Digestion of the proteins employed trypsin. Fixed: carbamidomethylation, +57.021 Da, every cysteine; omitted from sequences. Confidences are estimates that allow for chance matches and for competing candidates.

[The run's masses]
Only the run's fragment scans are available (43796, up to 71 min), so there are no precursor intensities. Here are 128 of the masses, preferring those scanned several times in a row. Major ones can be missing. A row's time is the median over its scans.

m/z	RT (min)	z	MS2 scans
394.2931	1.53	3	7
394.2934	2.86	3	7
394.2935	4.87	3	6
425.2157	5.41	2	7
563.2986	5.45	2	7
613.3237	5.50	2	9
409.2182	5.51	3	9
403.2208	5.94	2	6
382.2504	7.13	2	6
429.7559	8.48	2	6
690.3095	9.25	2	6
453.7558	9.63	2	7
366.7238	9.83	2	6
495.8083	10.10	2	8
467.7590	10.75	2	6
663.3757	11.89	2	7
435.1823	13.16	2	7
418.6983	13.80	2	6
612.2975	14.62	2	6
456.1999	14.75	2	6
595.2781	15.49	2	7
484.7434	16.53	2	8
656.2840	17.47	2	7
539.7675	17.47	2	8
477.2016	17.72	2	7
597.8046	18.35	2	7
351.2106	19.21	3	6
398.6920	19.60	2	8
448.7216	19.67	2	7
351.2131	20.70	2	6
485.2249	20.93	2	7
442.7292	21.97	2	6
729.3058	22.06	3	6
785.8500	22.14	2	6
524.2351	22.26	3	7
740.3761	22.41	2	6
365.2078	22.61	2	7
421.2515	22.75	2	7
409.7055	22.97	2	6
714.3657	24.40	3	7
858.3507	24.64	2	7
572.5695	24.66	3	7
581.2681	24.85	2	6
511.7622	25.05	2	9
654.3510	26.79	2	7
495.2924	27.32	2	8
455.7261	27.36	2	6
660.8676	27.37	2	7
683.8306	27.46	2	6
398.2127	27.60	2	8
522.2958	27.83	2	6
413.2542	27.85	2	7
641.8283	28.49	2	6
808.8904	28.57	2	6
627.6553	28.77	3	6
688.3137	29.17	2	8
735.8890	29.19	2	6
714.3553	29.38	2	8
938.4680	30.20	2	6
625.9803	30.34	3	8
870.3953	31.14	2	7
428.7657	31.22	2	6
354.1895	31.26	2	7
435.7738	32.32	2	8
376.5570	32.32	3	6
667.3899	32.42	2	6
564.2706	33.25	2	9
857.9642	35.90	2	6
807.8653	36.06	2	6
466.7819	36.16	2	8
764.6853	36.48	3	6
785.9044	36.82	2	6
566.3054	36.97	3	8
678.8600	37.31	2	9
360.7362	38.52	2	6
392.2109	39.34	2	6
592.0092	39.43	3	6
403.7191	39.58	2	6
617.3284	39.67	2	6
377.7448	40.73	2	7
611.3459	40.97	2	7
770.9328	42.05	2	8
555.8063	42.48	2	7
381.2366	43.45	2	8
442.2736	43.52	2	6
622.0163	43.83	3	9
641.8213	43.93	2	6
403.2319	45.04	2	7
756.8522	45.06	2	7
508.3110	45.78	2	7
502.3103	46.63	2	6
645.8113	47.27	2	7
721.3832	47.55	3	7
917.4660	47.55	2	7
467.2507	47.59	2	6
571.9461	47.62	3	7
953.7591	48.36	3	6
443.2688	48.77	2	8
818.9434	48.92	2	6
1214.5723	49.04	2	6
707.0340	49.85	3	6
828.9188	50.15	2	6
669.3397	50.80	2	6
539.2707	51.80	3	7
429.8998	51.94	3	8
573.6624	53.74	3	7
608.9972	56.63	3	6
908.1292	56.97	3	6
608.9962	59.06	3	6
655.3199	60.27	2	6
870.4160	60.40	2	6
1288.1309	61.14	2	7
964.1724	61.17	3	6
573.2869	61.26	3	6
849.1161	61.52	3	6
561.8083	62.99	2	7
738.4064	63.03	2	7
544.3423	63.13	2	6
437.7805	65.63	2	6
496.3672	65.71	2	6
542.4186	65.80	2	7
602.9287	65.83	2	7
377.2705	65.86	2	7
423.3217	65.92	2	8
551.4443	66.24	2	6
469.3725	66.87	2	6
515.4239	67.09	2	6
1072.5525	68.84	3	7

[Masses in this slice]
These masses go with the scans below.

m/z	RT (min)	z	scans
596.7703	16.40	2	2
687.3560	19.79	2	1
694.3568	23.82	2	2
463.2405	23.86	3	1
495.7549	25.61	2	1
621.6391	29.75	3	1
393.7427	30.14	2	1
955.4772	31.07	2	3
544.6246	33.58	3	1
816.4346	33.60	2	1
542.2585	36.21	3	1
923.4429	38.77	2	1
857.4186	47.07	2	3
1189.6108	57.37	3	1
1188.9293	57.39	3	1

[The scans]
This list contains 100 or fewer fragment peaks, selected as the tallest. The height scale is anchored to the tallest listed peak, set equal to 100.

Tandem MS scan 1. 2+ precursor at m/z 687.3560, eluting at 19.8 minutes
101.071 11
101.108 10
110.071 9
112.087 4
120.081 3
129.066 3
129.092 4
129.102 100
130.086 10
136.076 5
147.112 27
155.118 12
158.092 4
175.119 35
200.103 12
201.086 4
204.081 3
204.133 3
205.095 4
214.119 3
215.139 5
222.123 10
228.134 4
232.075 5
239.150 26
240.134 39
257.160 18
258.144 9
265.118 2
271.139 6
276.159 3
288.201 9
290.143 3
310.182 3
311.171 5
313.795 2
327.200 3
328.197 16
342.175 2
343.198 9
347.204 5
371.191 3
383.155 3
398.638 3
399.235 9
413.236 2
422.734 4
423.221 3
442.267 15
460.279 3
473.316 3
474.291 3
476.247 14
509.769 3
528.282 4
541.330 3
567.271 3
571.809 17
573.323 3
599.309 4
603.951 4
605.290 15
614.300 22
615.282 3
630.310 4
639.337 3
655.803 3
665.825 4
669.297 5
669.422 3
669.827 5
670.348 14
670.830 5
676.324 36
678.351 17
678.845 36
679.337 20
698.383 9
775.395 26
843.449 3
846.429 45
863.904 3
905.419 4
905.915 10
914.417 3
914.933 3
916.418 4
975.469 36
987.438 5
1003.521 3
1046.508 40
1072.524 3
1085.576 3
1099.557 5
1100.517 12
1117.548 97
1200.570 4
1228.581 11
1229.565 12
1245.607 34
Candidate sequences:
#1 KQAAEAVAEEATR | very high, 99%
Ions assigned:
  101.071 imm(Q)
  101.108 a1
  112.087 imm(R-NH3)
  158.092 y1-NH3
  175.119 y1
  200.103 int. QA
  201.086 int. AE
  239.150 b2-H2O
  240.134 b2-NH3
  257.160 b2
  271.139 int. QAA
  310.182 b3-H2O
  311.171 b3-NH3
  328.197 b3
  347.204 y3
  371.191 int. AEAV
  399.235 b4
  476.247 y4
  528.282 b5
  599.309 b6
  605.290 y5
  614.300 y12-H2O++
  676.324 y6
  678.351 precursor-H2O++
  678.845 precursor-NH3++
  698.383 b7
  775.395 y7
  846.429 y8
  975.469 y9
  1046.508 y10
  1100.517 y11-NH3
  1117.548 y11
  1228.581 y12-NH3
  1245.607 y12

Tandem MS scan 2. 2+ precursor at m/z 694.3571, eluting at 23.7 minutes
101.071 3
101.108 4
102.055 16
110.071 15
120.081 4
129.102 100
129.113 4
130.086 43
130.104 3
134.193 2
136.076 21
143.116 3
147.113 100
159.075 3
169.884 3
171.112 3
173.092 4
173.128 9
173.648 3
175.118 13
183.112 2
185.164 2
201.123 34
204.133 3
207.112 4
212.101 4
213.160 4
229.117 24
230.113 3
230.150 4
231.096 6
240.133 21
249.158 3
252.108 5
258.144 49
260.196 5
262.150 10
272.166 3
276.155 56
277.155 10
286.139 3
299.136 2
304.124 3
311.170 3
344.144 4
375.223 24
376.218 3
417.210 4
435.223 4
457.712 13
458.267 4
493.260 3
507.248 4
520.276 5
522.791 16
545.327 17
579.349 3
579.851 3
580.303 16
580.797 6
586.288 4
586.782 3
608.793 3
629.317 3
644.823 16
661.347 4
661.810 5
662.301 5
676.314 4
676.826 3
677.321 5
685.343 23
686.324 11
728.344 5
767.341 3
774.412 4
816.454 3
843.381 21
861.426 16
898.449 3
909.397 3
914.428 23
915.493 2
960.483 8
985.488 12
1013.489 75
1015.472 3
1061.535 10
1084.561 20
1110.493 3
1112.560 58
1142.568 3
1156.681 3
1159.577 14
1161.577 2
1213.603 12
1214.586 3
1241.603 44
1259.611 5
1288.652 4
Candidate sequences:
#1 VEDEVRDAVVEK | very high, 99%
Ions assigned:
  101.108 imm(K)
  102.055 imm(E)
  129.102 y1-H2O
  129.113 imm(R)
  130.086 y1-NH3
  130.104 y1-H2O iso1
  143.116 int. AV-CO
  147.113 y1
  171.112 int. AV
  201.123 a2
  229.117 b2
  258.144 y2-H2O
  276.155 y2
  286.139 int. DAV
  344.144 b3
  375.223 y3
  457.712 b8++
  458.267 y8++
  507.248 b9++
  522.791 y9++
  545.327 y5
  580.303 y10++
  644.823 y11++
  685.343 precursor-H2O++
  728.344 b6
  816.454 y7
  843.381 b7
  914.428 b8
  985.488 a9
  1013.489 b9
  1084.561 a10
  1112.560 b10
  1142.568 y10-NH3
  1159.577 y10
  1213.603 a11
  1241.603 b11
  1288.652 y11

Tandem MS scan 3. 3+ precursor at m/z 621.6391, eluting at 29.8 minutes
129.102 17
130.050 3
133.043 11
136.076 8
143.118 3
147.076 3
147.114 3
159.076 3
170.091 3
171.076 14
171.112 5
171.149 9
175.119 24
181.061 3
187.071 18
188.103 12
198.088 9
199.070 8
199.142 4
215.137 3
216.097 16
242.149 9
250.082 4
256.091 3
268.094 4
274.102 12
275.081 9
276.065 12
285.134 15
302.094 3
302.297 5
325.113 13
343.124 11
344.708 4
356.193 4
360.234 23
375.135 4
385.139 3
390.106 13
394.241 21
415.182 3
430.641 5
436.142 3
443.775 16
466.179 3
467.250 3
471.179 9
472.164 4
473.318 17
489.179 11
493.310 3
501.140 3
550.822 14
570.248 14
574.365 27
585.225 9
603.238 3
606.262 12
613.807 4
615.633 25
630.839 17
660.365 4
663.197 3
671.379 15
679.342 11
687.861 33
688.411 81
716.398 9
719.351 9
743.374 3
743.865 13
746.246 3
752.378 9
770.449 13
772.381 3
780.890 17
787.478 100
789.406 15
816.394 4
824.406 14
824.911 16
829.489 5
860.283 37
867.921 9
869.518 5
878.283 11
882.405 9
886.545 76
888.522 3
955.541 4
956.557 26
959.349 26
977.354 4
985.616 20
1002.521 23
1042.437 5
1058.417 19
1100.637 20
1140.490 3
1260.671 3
Candidate sequences:
#1 QSSGENCDVVVNTLGKR | very high, 99%
Ions assigned:
  133.043 imm(C(cam))
  143.118 int. LG-CO
  159.076 int. GE-CO
  171.112 int. LG
  171.149 int. VV-CO
  175.119 y1
  187.071 int. GE
  188.103 a2
  198.088 b2-H2O
  199.070 b2-NH3
  199.142 int. VV
  215.137 int. TL
  216.097 b2
  256.091 int. SGE-H2O
  274.102 int. SGE
  275.081 int. NC
  276.065 int. CD
  343.124 b4-NH3
  344.708 y6++
  360.234 y3
  375.135 int. CDV
  390.106 int. NCD
  394.241 y7++
  443.775 y8++
  471.179 b5-H2O
  472.164 b5-NH3
  473.318 y4
  493.310 y9++
  550.822 y10++
  574.365 y5
  585.225 b6-H2O
  603.238 b6
  615.633 precursor-H2O+++
  630.839 y11++
  671.379 y6-NH3
  679.342 y12-NH3++
  687.861 y12++
  688.411 y6
  743.374 y13-H2O++
  743.865 y13-NH3++
  746.246 b7-NH3
  752.378 y13++
  770.449 y7-NH3
  772.381 y14-NH3++
  780.890 y14++
  787.478 y7
  824.406 y15++
  824.911 y15++ iso1
  860.283 b8-H2O
  867.921 y16++
  869.518 y8-NH3
  878.283 b8
  886.545 y8
  959.349 b9-H2O
  977.354 b9
  985.616 y9
  1058.417 b10-H2O
  1100.637 y10
  1260.671 y11
Probable co-eluting peptide: IQNVEGVEVTR, charge 2, m/z 622.34; its peaks: b2 242.149, b3 356.193, y6 660.365, y7 789.406, y9 1002.521

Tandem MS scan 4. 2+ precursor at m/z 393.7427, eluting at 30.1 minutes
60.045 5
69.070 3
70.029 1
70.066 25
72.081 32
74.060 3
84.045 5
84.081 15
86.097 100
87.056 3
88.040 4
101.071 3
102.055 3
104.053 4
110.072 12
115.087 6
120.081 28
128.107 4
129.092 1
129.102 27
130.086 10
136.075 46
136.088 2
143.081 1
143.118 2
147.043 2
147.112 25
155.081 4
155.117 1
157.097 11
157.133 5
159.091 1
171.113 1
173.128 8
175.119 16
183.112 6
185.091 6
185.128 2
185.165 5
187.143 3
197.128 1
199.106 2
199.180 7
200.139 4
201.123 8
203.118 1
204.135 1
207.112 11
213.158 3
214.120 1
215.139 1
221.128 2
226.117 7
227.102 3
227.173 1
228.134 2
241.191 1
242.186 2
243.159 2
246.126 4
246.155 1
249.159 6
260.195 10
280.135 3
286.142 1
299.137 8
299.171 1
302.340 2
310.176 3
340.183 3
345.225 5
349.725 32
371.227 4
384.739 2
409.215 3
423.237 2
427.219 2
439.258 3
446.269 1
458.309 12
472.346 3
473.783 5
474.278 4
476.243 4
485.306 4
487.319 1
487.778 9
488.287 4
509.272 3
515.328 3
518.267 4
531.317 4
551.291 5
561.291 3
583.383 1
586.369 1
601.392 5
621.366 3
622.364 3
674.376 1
Candidate sequences:
#1 SPELVIK selected as M+1 | very high, 99%
Ions assigned:
  60.045 a1
  70.066 imm(P)
  72.081 imm(V)
  84.045 imm(E-H2O)
  84.081 imm(K-NH3)
  86.097 imm(L/I)
  102.055 imm(E)
  129.102 y1-H2O
  130.086 y1-NH3
  147.112 y1
  157.097 a2
  185.091 b2
  185.165 int. LV-CO
  199.106 int. PE-CO
  213.158 int. LV
  227.102 int. PE
  242.186 y2-H2O
  260.195 y2
  286.142 a3
  340.183 int. PEL
  349.725 y6++
  427.219 b4
  472.346 y4
  583.383 y5-H2O
  601.392 y5
  621.366 b6-H2O
  622.364 b6-H2O iso1

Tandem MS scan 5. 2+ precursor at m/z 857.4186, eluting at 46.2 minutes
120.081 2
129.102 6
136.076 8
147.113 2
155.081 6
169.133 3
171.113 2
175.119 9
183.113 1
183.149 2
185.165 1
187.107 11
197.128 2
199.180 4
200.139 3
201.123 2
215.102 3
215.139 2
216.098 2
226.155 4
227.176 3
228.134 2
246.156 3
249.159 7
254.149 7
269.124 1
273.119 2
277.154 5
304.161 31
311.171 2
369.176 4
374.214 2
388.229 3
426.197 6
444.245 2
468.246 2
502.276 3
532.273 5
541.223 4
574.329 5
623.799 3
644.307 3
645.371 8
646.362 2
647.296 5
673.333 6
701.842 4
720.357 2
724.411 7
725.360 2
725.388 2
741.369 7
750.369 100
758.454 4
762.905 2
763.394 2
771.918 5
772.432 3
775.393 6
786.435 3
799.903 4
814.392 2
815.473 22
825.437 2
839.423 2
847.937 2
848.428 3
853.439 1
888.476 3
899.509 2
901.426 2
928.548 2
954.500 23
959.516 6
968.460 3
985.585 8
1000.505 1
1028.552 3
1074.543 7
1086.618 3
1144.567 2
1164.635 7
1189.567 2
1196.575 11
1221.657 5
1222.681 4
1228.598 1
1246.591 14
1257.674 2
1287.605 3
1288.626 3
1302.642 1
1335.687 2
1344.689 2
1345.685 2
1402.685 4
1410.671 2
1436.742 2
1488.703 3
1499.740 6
Candidate sequences:
#1 DVPGVGDDALKDLDER | very high, 99%
Ions assigned:
  155.081 int. PG
  169.133 int. VP-CO
  175.119 y1
  187.107 a2
  197.128 int. VP
  215.102 b2
  254.149 int. VPG
  304.161 y2
  311.171 int. PGVG
  369.176 b4
  426.197 int. PGVGD
  468.246 b5
  532.273 y4
  541.223 int. PGVGDD
  623.799 y11++
  647.296 y5
  673.333 y12++
  701.842 y13++
  741.369 y14-H2O++
  750.369 y14++
  775.393 y6
  799.903 y15++
  888.476 y7
  959.516 y8
  1074.543 y9
  1189.567 y10
  1246.591 y11
  1402.685 y13
  1410.671 b14
  1499.740 y14

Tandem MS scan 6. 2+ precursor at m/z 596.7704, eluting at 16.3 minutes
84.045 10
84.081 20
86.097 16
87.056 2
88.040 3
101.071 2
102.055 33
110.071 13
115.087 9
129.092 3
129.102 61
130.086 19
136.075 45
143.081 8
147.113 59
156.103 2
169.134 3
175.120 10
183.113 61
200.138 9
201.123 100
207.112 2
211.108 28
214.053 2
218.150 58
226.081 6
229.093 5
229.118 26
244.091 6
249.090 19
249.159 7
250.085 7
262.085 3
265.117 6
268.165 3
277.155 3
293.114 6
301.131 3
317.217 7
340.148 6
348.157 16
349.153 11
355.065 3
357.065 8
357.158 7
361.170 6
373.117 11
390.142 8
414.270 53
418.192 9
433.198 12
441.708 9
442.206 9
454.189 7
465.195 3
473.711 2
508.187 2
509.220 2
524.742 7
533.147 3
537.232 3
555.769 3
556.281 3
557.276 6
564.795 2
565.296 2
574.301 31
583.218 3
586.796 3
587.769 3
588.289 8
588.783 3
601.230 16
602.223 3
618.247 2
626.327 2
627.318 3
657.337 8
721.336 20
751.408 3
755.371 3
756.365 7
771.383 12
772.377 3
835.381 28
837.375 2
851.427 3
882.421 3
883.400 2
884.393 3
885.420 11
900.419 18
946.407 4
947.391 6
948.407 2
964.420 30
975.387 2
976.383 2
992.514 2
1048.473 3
Candidate sequences:
#1 EVENM[Oxidation]CPVAK | very high, 99%
Ions assigned:
  84.045 imm(E-H2O)
  84.081 imm(K-NH3)
  87.056 imm(N)
  102.055 a1
  129.102 y1-H2O
  130.086 y1-NH3
  147.113 y1
  200.138 y2-H2O
  201.123 a2
  211.108 b2-H2O
  218.150 y2
  226.081 int. EN-H2O
  229.118 b2
  244.091 int. EN
  262.085 int. NM[Oxidation]
  268.165 int. PVA
  317.217 y3
  340.148 b3-H2O
  357.158 int. CPV
  361.170 y6++
  414.270 y4
  418.192 y7++
  454.189 b4-H2O
  473.711 y8-H2O++
  557.276 y5-NH3
  574.301 y5
  587.769 precursor-H2O++
  601.230 b5-H2O
  657.337 y6-CH4SO
  721.336 y6
  771.383 y7-CH4SO
  835.381 y7
  900.419 y8-CH4SO
  946.407 y8-H2O
  947.391 y8-NH3
  964.420 y8
  975.387 b8
  976.383 b8 iso1

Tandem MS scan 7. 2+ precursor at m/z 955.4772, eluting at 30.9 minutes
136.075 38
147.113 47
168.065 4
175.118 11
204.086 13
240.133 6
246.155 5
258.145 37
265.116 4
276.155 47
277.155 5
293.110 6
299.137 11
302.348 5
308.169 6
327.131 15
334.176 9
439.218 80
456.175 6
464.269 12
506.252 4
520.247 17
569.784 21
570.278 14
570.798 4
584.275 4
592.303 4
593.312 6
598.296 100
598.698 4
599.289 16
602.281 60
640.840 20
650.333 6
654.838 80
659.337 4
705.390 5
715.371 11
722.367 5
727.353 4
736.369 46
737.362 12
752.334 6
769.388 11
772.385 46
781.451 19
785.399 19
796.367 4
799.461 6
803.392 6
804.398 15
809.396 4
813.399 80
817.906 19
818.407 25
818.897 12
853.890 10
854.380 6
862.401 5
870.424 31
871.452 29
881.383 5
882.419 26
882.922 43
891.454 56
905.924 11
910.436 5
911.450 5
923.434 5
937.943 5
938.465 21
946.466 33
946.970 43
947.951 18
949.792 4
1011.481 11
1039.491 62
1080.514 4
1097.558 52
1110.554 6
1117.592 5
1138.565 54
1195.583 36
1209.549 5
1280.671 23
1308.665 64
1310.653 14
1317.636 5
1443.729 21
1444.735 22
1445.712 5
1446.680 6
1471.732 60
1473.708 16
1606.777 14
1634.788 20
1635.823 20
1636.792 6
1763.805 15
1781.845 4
Candidate sequences:
#1 VAHREGYPEVGLYYEK | very high, 99%
Ions assigned:
  136.075 imm(Y)
  147.113 y1
  258.145 y2-H2O
  265.116 int. YE-CO
  276.155 y2
  277.155 int. LY
  293.110 int. YE
  299.137 int. YY-CO
  308.169 b3
  327.131 int. YY
  334.176 int. GLY
  439.218 y3
  456.175 int. YYE
  464.269 b4
  520.247 b9++
  569.784 b10++
  584.275 y4-H2O
  593.312 b5
  598.296 b11++
  602.281 y4
  650.333 b6
  654.838 b12++
  659.337 int. PEVGLY
  715.371 y5
  727.353 b13-H2O++
  736.369 b13++
  772.385 y6
  785.399 a7
  796.367 b7-NH3
  809.396 b14-NH3++
  813.399 b7
  817.906 b14++
  818.407 b14++ iso1
  870.424 y14++
  871.452 y7
  882.419 b15++
  882.922 b15++ iso1
  905.924 y15++
  910.436 b8
  946.466 precursor-H2O++
  946.970 precursor-NH3++
  1039.491 b9
  1080.514 y9-NH3
  1097.558 y9
  1138.565 b10
  1195.583 b11
  1280.671 a12
  1308.665 b12
  1317.636 y11
  1443.729 a13
  1444.735 a13 iso1
  1446.680 y12
  1471.732 b13
  1634.788 b14

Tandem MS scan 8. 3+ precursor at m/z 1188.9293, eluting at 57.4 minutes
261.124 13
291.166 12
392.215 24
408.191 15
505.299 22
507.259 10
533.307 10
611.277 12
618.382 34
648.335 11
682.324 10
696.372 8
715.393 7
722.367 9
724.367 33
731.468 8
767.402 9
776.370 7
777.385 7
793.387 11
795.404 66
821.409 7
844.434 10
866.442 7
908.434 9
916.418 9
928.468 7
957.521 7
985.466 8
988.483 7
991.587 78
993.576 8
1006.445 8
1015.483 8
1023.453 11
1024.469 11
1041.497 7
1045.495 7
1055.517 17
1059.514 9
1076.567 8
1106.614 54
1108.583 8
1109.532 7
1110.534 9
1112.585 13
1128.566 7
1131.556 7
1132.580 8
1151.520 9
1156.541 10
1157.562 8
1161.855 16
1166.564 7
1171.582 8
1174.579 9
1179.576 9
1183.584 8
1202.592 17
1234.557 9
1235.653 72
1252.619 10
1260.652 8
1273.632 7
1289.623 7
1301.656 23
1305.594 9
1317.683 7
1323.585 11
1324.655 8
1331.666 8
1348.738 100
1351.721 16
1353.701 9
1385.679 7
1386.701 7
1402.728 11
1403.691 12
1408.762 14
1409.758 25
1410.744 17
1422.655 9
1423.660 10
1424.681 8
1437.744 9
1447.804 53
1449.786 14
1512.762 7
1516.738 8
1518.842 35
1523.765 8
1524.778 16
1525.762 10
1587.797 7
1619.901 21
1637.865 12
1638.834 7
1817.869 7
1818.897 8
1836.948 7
Candidate sequences:
#1 FDKGYIAPYFVTNADDQTAVLEDPYILLTSGK | very high, 99%
Ions assigned:
  261.124 int. PY
  291.166 y3
  392.215 y4
  408.191 int. PYF
  505.299 y5
  507.259 int. PYFV
  611.277 b5
  618.382 y6
  696.372 a6
  715.393 y13-H2O++
  724.367 b6
  731.468 y7
  777.385 b7-H2O
  795.404 b7
  991.587 y9
  1055.517 b9
  1059.514 b19++
  1106.614 y10
  1132.580 y21++
  1202.592 b10
  1235.653 y11
  1301.656 b11
  1348.738 y12
  1385.679 y25++
  1402.728 b12
  1447.804 y13
  1516.738 b13
  1518.842 y14
  1587.797 b14
  1619.901 y15
  1817.869 b16

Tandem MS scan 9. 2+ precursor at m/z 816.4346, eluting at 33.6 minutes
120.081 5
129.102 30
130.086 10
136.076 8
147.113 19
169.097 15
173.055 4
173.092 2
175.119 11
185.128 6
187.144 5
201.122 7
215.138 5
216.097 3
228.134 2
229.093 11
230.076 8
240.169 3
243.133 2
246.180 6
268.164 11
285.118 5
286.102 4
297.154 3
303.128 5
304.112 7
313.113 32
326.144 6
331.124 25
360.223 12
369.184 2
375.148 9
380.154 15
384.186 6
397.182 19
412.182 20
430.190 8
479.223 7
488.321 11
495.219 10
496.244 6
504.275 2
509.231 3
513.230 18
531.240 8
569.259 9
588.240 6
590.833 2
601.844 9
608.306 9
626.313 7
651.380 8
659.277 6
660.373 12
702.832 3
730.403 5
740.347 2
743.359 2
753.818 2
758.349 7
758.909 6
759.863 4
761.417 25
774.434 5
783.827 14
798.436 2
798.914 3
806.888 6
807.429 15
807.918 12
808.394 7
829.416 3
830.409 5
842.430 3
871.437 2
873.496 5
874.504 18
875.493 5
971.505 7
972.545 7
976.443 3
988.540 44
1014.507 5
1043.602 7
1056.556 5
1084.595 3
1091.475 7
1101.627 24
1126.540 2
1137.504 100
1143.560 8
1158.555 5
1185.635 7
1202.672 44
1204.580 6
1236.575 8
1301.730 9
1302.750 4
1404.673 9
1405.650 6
Candidate sequences:
#1 ATYDHAVVATEINVK selected as M+1 | high, 90%
Ions assigned:
  129.102 y1-H2O
  130.086 y1-NH3
  136.076 imm(Y)
  147.113 y1
  173.092 b2
  246.180 y2
  360.223 y3
  588.240 b5
  590.833 y11++
  659.277 b6
  740.347 b7-H2O
  758.349 b7
  774.434 y7
  873.496 y8
  874.504 y8 iso1
  1043.602 y10
  1158.555 b11

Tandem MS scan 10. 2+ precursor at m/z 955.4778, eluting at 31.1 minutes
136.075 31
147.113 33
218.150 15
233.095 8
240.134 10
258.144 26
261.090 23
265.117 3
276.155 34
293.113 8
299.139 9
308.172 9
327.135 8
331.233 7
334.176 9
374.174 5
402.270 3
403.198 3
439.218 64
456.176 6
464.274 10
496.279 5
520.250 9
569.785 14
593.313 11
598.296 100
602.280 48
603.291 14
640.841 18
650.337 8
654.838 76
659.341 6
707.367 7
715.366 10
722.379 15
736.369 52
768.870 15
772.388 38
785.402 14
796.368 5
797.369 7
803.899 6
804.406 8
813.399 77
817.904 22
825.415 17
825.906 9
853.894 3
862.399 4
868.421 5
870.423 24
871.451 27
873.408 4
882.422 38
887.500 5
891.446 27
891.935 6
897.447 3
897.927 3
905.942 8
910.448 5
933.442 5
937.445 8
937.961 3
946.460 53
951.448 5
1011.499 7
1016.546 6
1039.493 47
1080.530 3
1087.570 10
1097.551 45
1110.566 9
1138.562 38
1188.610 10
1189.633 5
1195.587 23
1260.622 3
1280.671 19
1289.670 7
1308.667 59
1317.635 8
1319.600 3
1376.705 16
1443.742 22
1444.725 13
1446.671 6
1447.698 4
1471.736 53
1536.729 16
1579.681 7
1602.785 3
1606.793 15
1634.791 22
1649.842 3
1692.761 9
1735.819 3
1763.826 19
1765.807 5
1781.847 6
Same precursor as scan 7 and at about the same time. The peaks in common include scan 7's y5, y6, y7, y9, y11, y12, y14++ and y15++.
Candidate sequences:
#1 VAHREGYPEVGLYYEK | very high, 99%
Ions assigned:
  136.075 imm(Y)
  147.113 y1
  258.144 y2-H2O
  265.117 int. YE-CO
  276.155 y2
  293.113 int. YE
  299.139 int. YY-CO
  308.172 b3
  327.135 int. YY
  334.176 int. GLY
  439.218 y3
  456.176 int. YYE
  464.274 b4
  496.279 int. PEVGL
  520.250 b9++
  569.785 b10++
  593.313 b5
  598.296 b11++
  602.280 y4
  650.337 b6
  654.838 b12++
  659.341 int. PEVGLY
  715.366 y5
  736.369 b13++
  772.388 y6
  785.402 a7
  796.368 b7-NH3
  813.399 b7
  817.904 b14++
  870.423 y14++
  871.451 y7
  873.408 b15-H2O++
  882.422 b15++
  905.942 y15++
  910.448 b8
  1011.499 a9
  1039.493 b9
  1080.530 y9-NH3
  1097.551 y9
  1110.566 a10
  1138.562 b10
  1195.587 b11
  1260.622 y10
  1280.671 a12
  1308.667 b12
  1317.635 y11
  1443.742 a13
  1446.671 y12
  1471.736 b13
  1602.785 y13
  1606.793 a14
  1634.791 b14
  1763.826 b15

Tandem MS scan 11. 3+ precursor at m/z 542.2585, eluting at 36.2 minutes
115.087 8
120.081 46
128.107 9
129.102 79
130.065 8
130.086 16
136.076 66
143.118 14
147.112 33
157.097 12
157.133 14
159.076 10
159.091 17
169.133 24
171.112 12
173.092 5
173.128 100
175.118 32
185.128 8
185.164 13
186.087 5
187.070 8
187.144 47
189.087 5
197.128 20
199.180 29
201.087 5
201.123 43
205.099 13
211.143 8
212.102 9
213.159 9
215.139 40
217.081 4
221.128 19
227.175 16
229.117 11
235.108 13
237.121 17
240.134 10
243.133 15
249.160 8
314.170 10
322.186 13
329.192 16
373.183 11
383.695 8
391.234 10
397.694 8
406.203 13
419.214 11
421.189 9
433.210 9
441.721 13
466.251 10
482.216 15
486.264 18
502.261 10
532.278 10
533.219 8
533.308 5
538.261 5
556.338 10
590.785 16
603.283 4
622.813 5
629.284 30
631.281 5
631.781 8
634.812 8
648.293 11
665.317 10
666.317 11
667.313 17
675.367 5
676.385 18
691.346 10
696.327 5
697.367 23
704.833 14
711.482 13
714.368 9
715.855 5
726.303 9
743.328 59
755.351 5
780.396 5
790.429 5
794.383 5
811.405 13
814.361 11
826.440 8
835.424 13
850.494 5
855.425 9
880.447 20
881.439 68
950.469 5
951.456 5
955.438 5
Candidate sequences:
#1 TDRLPNNANFCFR | very high, 99%
Ions assigned:
  120.081 imm(F)
  175.118 y1
  189.087 a2
  217.081 b2
  322.186 y2
  373.183 b3
  397.694 b7-NH3++
  406.203 b7++
  433.210 b8-NH3++
  441.721 b8++
  482.216 y3
  486.264 b4
  629.284 y4
  696.327 y11-NH3++
  697.367 b6
  726.303 y5-NH3
  743.328 y5
  794.383 b7-NH3
  811.405 b7
  814.361 y6

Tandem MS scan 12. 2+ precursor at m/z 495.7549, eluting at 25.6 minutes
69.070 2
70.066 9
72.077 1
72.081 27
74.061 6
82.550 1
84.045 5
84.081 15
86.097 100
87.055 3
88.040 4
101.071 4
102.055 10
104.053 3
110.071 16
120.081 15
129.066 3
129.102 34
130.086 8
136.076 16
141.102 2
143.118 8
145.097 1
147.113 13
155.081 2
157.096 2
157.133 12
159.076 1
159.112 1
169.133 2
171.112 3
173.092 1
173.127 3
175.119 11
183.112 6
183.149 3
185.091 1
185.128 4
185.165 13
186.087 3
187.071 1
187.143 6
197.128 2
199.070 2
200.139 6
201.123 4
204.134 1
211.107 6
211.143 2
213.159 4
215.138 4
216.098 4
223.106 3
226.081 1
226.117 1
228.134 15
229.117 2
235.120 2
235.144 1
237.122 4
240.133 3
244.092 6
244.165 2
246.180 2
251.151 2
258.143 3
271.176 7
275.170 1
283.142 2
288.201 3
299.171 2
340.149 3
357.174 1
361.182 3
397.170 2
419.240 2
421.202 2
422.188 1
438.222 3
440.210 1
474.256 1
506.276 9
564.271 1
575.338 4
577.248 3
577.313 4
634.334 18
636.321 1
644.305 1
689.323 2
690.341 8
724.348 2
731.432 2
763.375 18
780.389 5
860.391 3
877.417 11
Candidate sequences:
#1 INEGASMIR | very high, 99%
Ions assigned:
  84.045 imm(E-H2O)
  86.097 imm(L/I)
  87.055 imm(N)
  102.055 imm(E)
  104.053 imm(M)
  175.119 y1
  200.139 a2
  211.107 b2-NH3
  216.098 int. GAS
  228.134 b2
  271.176 y2-NH3
  288.201 y2
  340.149 b3-NH3
  357.174 b3
  397.170 b4-NH3
  419.240 y3
  506.276 y4
  577.313 y5
  634.334 y6
  763.375 y7
  860.391 y8-NH3
  877.417 y8

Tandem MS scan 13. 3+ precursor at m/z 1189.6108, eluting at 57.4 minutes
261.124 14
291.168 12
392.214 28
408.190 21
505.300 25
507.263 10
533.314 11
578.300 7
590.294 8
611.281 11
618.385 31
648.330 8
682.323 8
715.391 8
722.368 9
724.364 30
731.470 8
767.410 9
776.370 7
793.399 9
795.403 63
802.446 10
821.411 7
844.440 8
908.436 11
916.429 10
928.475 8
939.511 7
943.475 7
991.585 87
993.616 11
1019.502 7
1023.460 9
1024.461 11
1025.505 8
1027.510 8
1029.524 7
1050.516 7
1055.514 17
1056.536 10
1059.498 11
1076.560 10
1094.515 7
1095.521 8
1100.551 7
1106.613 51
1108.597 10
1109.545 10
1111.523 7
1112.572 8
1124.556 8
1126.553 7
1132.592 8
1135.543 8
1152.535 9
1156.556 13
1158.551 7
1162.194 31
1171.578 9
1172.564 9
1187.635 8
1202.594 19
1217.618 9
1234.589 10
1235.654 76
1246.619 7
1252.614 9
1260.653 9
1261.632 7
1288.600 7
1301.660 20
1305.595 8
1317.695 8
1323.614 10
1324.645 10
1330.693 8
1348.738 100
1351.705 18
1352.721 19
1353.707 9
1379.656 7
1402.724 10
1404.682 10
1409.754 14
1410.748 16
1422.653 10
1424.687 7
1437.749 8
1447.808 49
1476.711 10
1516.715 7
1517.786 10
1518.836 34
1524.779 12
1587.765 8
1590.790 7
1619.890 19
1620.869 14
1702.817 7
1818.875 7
Candidate sequences:
#1 FDKGYIAPYFVTNADDQTAVLEDPYILLTSGK selected as M+2 | high, 90%
Ions assigned:
  261.124 int. PY
  291.168 y3
  392.214 y4
  408.190 int. PYF
  505.300 y5
  507.263 int. PYFV
  611.281 b5
  618.385 y6
  724.364 b6
  731.470 y7
  767.410 a7
  795.403 b7
  991.585 y9
  1055.514 b9
  1059.498 b19++
  1106.613 y10
  1156.556 b21-H2O++
  1202.594 b10
  1235.654 y11
  1301.660 b11
  1348.738 y12
  1402.724 b12
  1447.808 y13
  1518.836 y14
  1619.890 y15
  1702.817 b15

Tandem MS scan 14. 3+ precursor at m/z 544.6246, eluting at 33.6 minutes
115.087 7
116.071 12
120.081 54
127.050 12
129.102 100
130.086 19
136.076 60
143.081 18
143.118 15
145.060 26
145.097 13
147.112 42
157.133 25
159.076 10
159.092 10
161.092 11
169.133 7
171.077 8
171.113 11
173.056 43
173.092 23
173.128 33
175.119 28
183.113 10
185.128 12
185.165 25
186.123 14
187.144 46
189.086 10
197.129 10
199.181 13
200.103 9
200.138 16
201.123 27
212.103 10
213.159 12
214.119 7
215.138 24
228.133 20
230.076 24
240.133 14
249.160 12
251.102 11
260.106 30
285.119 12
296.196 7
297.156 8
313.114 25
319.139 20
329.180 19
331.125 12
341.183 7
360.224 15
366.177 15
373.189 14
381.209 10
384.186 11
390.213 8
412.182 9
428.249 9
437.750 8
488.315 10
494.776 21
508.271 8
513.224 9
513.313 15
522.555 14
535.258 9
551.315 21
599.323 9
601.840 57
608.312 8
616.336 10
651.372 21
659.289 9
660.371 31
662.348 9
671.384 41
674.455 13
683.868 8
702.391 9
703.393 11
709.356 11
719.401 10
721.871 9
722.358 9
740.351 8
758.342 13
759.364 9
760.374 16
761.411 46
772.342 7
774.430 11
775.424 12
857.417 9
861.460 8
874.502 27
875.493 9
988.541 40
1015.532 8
Candidate sequences:
#1 ATYDHAVVATEINVK selected as M+1 | moderate, 65%
Ions assigned:
  129.102 y1-H2O
  130.086 y1-NH3
  136.076 imm(Y)
  145.097 a2
  147.112 y1
  173.092 b2
  360.224 y3
  428.249 y8-H2O++
  513.313 y10-H2O++
  659.289 b6
  703.393 y6
  758.342 b7
  774.430 y7
  857.417 b8

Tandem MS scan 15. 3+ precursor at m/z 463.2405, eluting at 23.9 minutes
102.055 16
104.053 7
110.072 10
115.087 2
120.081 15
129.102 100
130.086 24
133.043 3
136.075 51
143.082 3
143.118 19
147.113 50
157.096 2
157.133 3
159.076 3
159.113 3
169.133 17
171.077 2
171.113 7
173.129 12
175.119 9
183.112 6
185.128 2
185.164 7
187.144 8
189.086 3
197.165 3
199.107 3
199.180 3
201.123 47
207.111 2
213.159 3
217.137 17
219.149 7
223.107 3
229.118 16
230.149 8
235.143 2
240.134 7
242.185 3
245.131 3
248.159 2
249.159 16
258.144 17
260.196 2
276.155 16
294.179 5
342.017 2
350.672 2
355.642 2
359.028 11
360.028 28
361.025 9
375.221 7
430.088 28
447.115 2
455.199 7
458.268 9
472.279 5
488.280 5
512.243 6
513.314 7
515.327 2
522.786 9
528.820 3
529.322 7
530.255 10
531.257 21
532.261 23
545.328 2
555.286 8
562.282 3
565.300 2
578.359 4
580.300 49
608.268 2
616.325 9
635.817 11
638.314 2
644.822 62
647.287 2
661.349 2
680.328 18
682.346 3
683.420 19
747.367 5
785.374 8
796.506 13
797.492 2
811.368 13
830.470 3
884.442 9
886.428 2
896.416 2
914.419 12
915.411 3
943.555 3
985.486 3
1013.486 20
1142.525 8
Same neutral mass as scan 2, at another charge and at about the same time. Recurring here: scan 2's y1, y2, y3, y5, y8++, y9++, y10++ and y11++.
Candidate sequences:
#1 VEDEVRDAVVEK | very high, 99%
Ions assigned:
  102.055 imm(E)
  129.102 y1-H2O
  130.086 y1-NH3
  147.113 y1
  201.123 a2
  229.118 b2
  258.144 y2-H2O
  276.155 y2
  375.221 y3
  458.268 y8++
  522.786 y9++
  545.328 y5
  580.300 y10++
  635.817 y11-H2O++
  644.822 y11++
  886.428 a8
  896.416 b8-H2O
  914.419 b8
  1013.486 b9

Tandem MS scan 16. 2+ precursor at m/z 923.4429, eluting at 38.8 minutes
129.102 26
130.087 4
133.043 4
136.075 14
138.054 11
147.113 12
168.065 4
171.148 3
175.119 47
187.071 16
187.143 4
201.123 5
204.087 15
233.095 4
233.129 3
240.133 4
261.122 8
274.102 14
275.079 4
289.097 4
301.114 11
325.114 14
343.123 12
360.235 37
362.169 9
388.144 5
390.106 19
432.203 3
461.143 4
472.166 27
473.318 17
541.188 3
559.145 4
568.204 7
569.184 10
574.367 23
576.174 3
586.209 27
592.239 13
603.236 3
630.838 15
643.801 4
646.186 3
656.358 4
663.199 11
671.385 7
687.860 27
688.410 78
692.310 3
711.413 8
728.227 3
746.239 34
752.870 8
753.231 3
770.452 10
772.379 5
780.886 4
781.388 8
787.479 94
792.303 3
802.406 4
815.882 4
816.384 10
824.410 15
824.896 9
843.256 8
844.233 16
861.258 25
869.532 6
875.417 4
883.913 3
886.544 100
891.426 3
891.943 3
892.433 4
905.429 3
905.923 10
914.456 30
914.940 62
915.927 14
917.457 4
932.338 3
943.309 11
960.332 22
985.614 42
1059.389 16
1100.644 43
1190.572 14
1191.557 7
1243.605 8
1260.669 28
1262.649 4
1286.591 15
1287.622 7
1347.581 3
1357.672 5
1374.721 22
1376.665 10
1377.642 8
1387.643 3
Against scan 3, this peptide measures about 17.02 Da lighter. The peaks in common include that scan's y8, y9, y10, y11, y11++, y12++, y14++ and y15++. Moved by the same mass: scan 3's b6 to 586.209, b8 to 861.258, b9 to 960.332.
Candidate sequences:
#1 [Gln->pyro-Glu]-QSSGENCDVVVNTLGKR | very high, 99%
Ions assigned:
  133.043 imm(C(cam))
  175.119 y1
  187.071 int. GE
  274.102 int. SGE
  275.079 int. NC
  301.114 int. GEN
  325.114 b4-H2O
  343.123 b4
  360.235 y3
  388.144 int. SGEN
  390.106 int. NCD
  461.143 int. GENC
  472.166 b5
  473.318 y4
  568.204 b6-H2O
  569.184 b6-NH3
  574.367 y5
  586.209 b6
  630.838 y11++
  671.385 y6-NH3
  687.860 y12++
  688.410 y6
  728.227 b7-H2O
  746.239 b7
  770.452 y7-NH3
  772.379 y14-NH3++
  780.886 y14++
  781.388 y14++ iso1
  787.479 y7
  824.410 y15++
  843.256 b8-H2O
  844.233 b8-NH3
  861.258 b8
  886.544 y8
  932.338 a9
  943.309 b9-NH3
  960.332 b9
  985.614 y9
  1100.644 y10
  1260.669 y11
  1374.721 y12

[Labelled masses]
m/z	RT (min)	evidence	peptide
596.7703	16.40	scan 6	EVENM[Oxidation]CPVAK
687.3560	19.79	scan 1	KQAAEAVAEEATR
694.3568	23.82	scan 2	VEDEVRDAVVEK
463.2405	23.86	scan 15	VEDEVRDAVVEK
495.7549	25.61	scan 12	INEGASMIR
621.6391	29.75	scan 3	QSSGENCDVVVNTLGKR
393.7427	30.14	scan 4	SPELVIK selected as M+1
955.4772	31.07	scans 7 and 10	VAHREGYPEVGLYYEK
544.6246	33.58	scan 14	ATYDHAVVATEINVK selected as M+1 (uncertain)
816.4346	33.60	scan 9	ATYDHAVVATEINVK selected as M+1
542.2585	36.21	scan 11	TDRLPNNANFCFR
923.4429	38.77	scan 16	[Gln->pyro-Glu]-QSSGENCDVVVNTLGKR
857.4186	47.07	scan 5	DVPGVGDDALKDLDER
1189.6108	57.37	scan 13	FDKGYIAPYFVTNADDQTAVLEDPYILLTSGK selected as M+2
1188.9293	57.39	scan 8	FDKGYIAPYFVTNADDQTAVLEDPYILLTSGK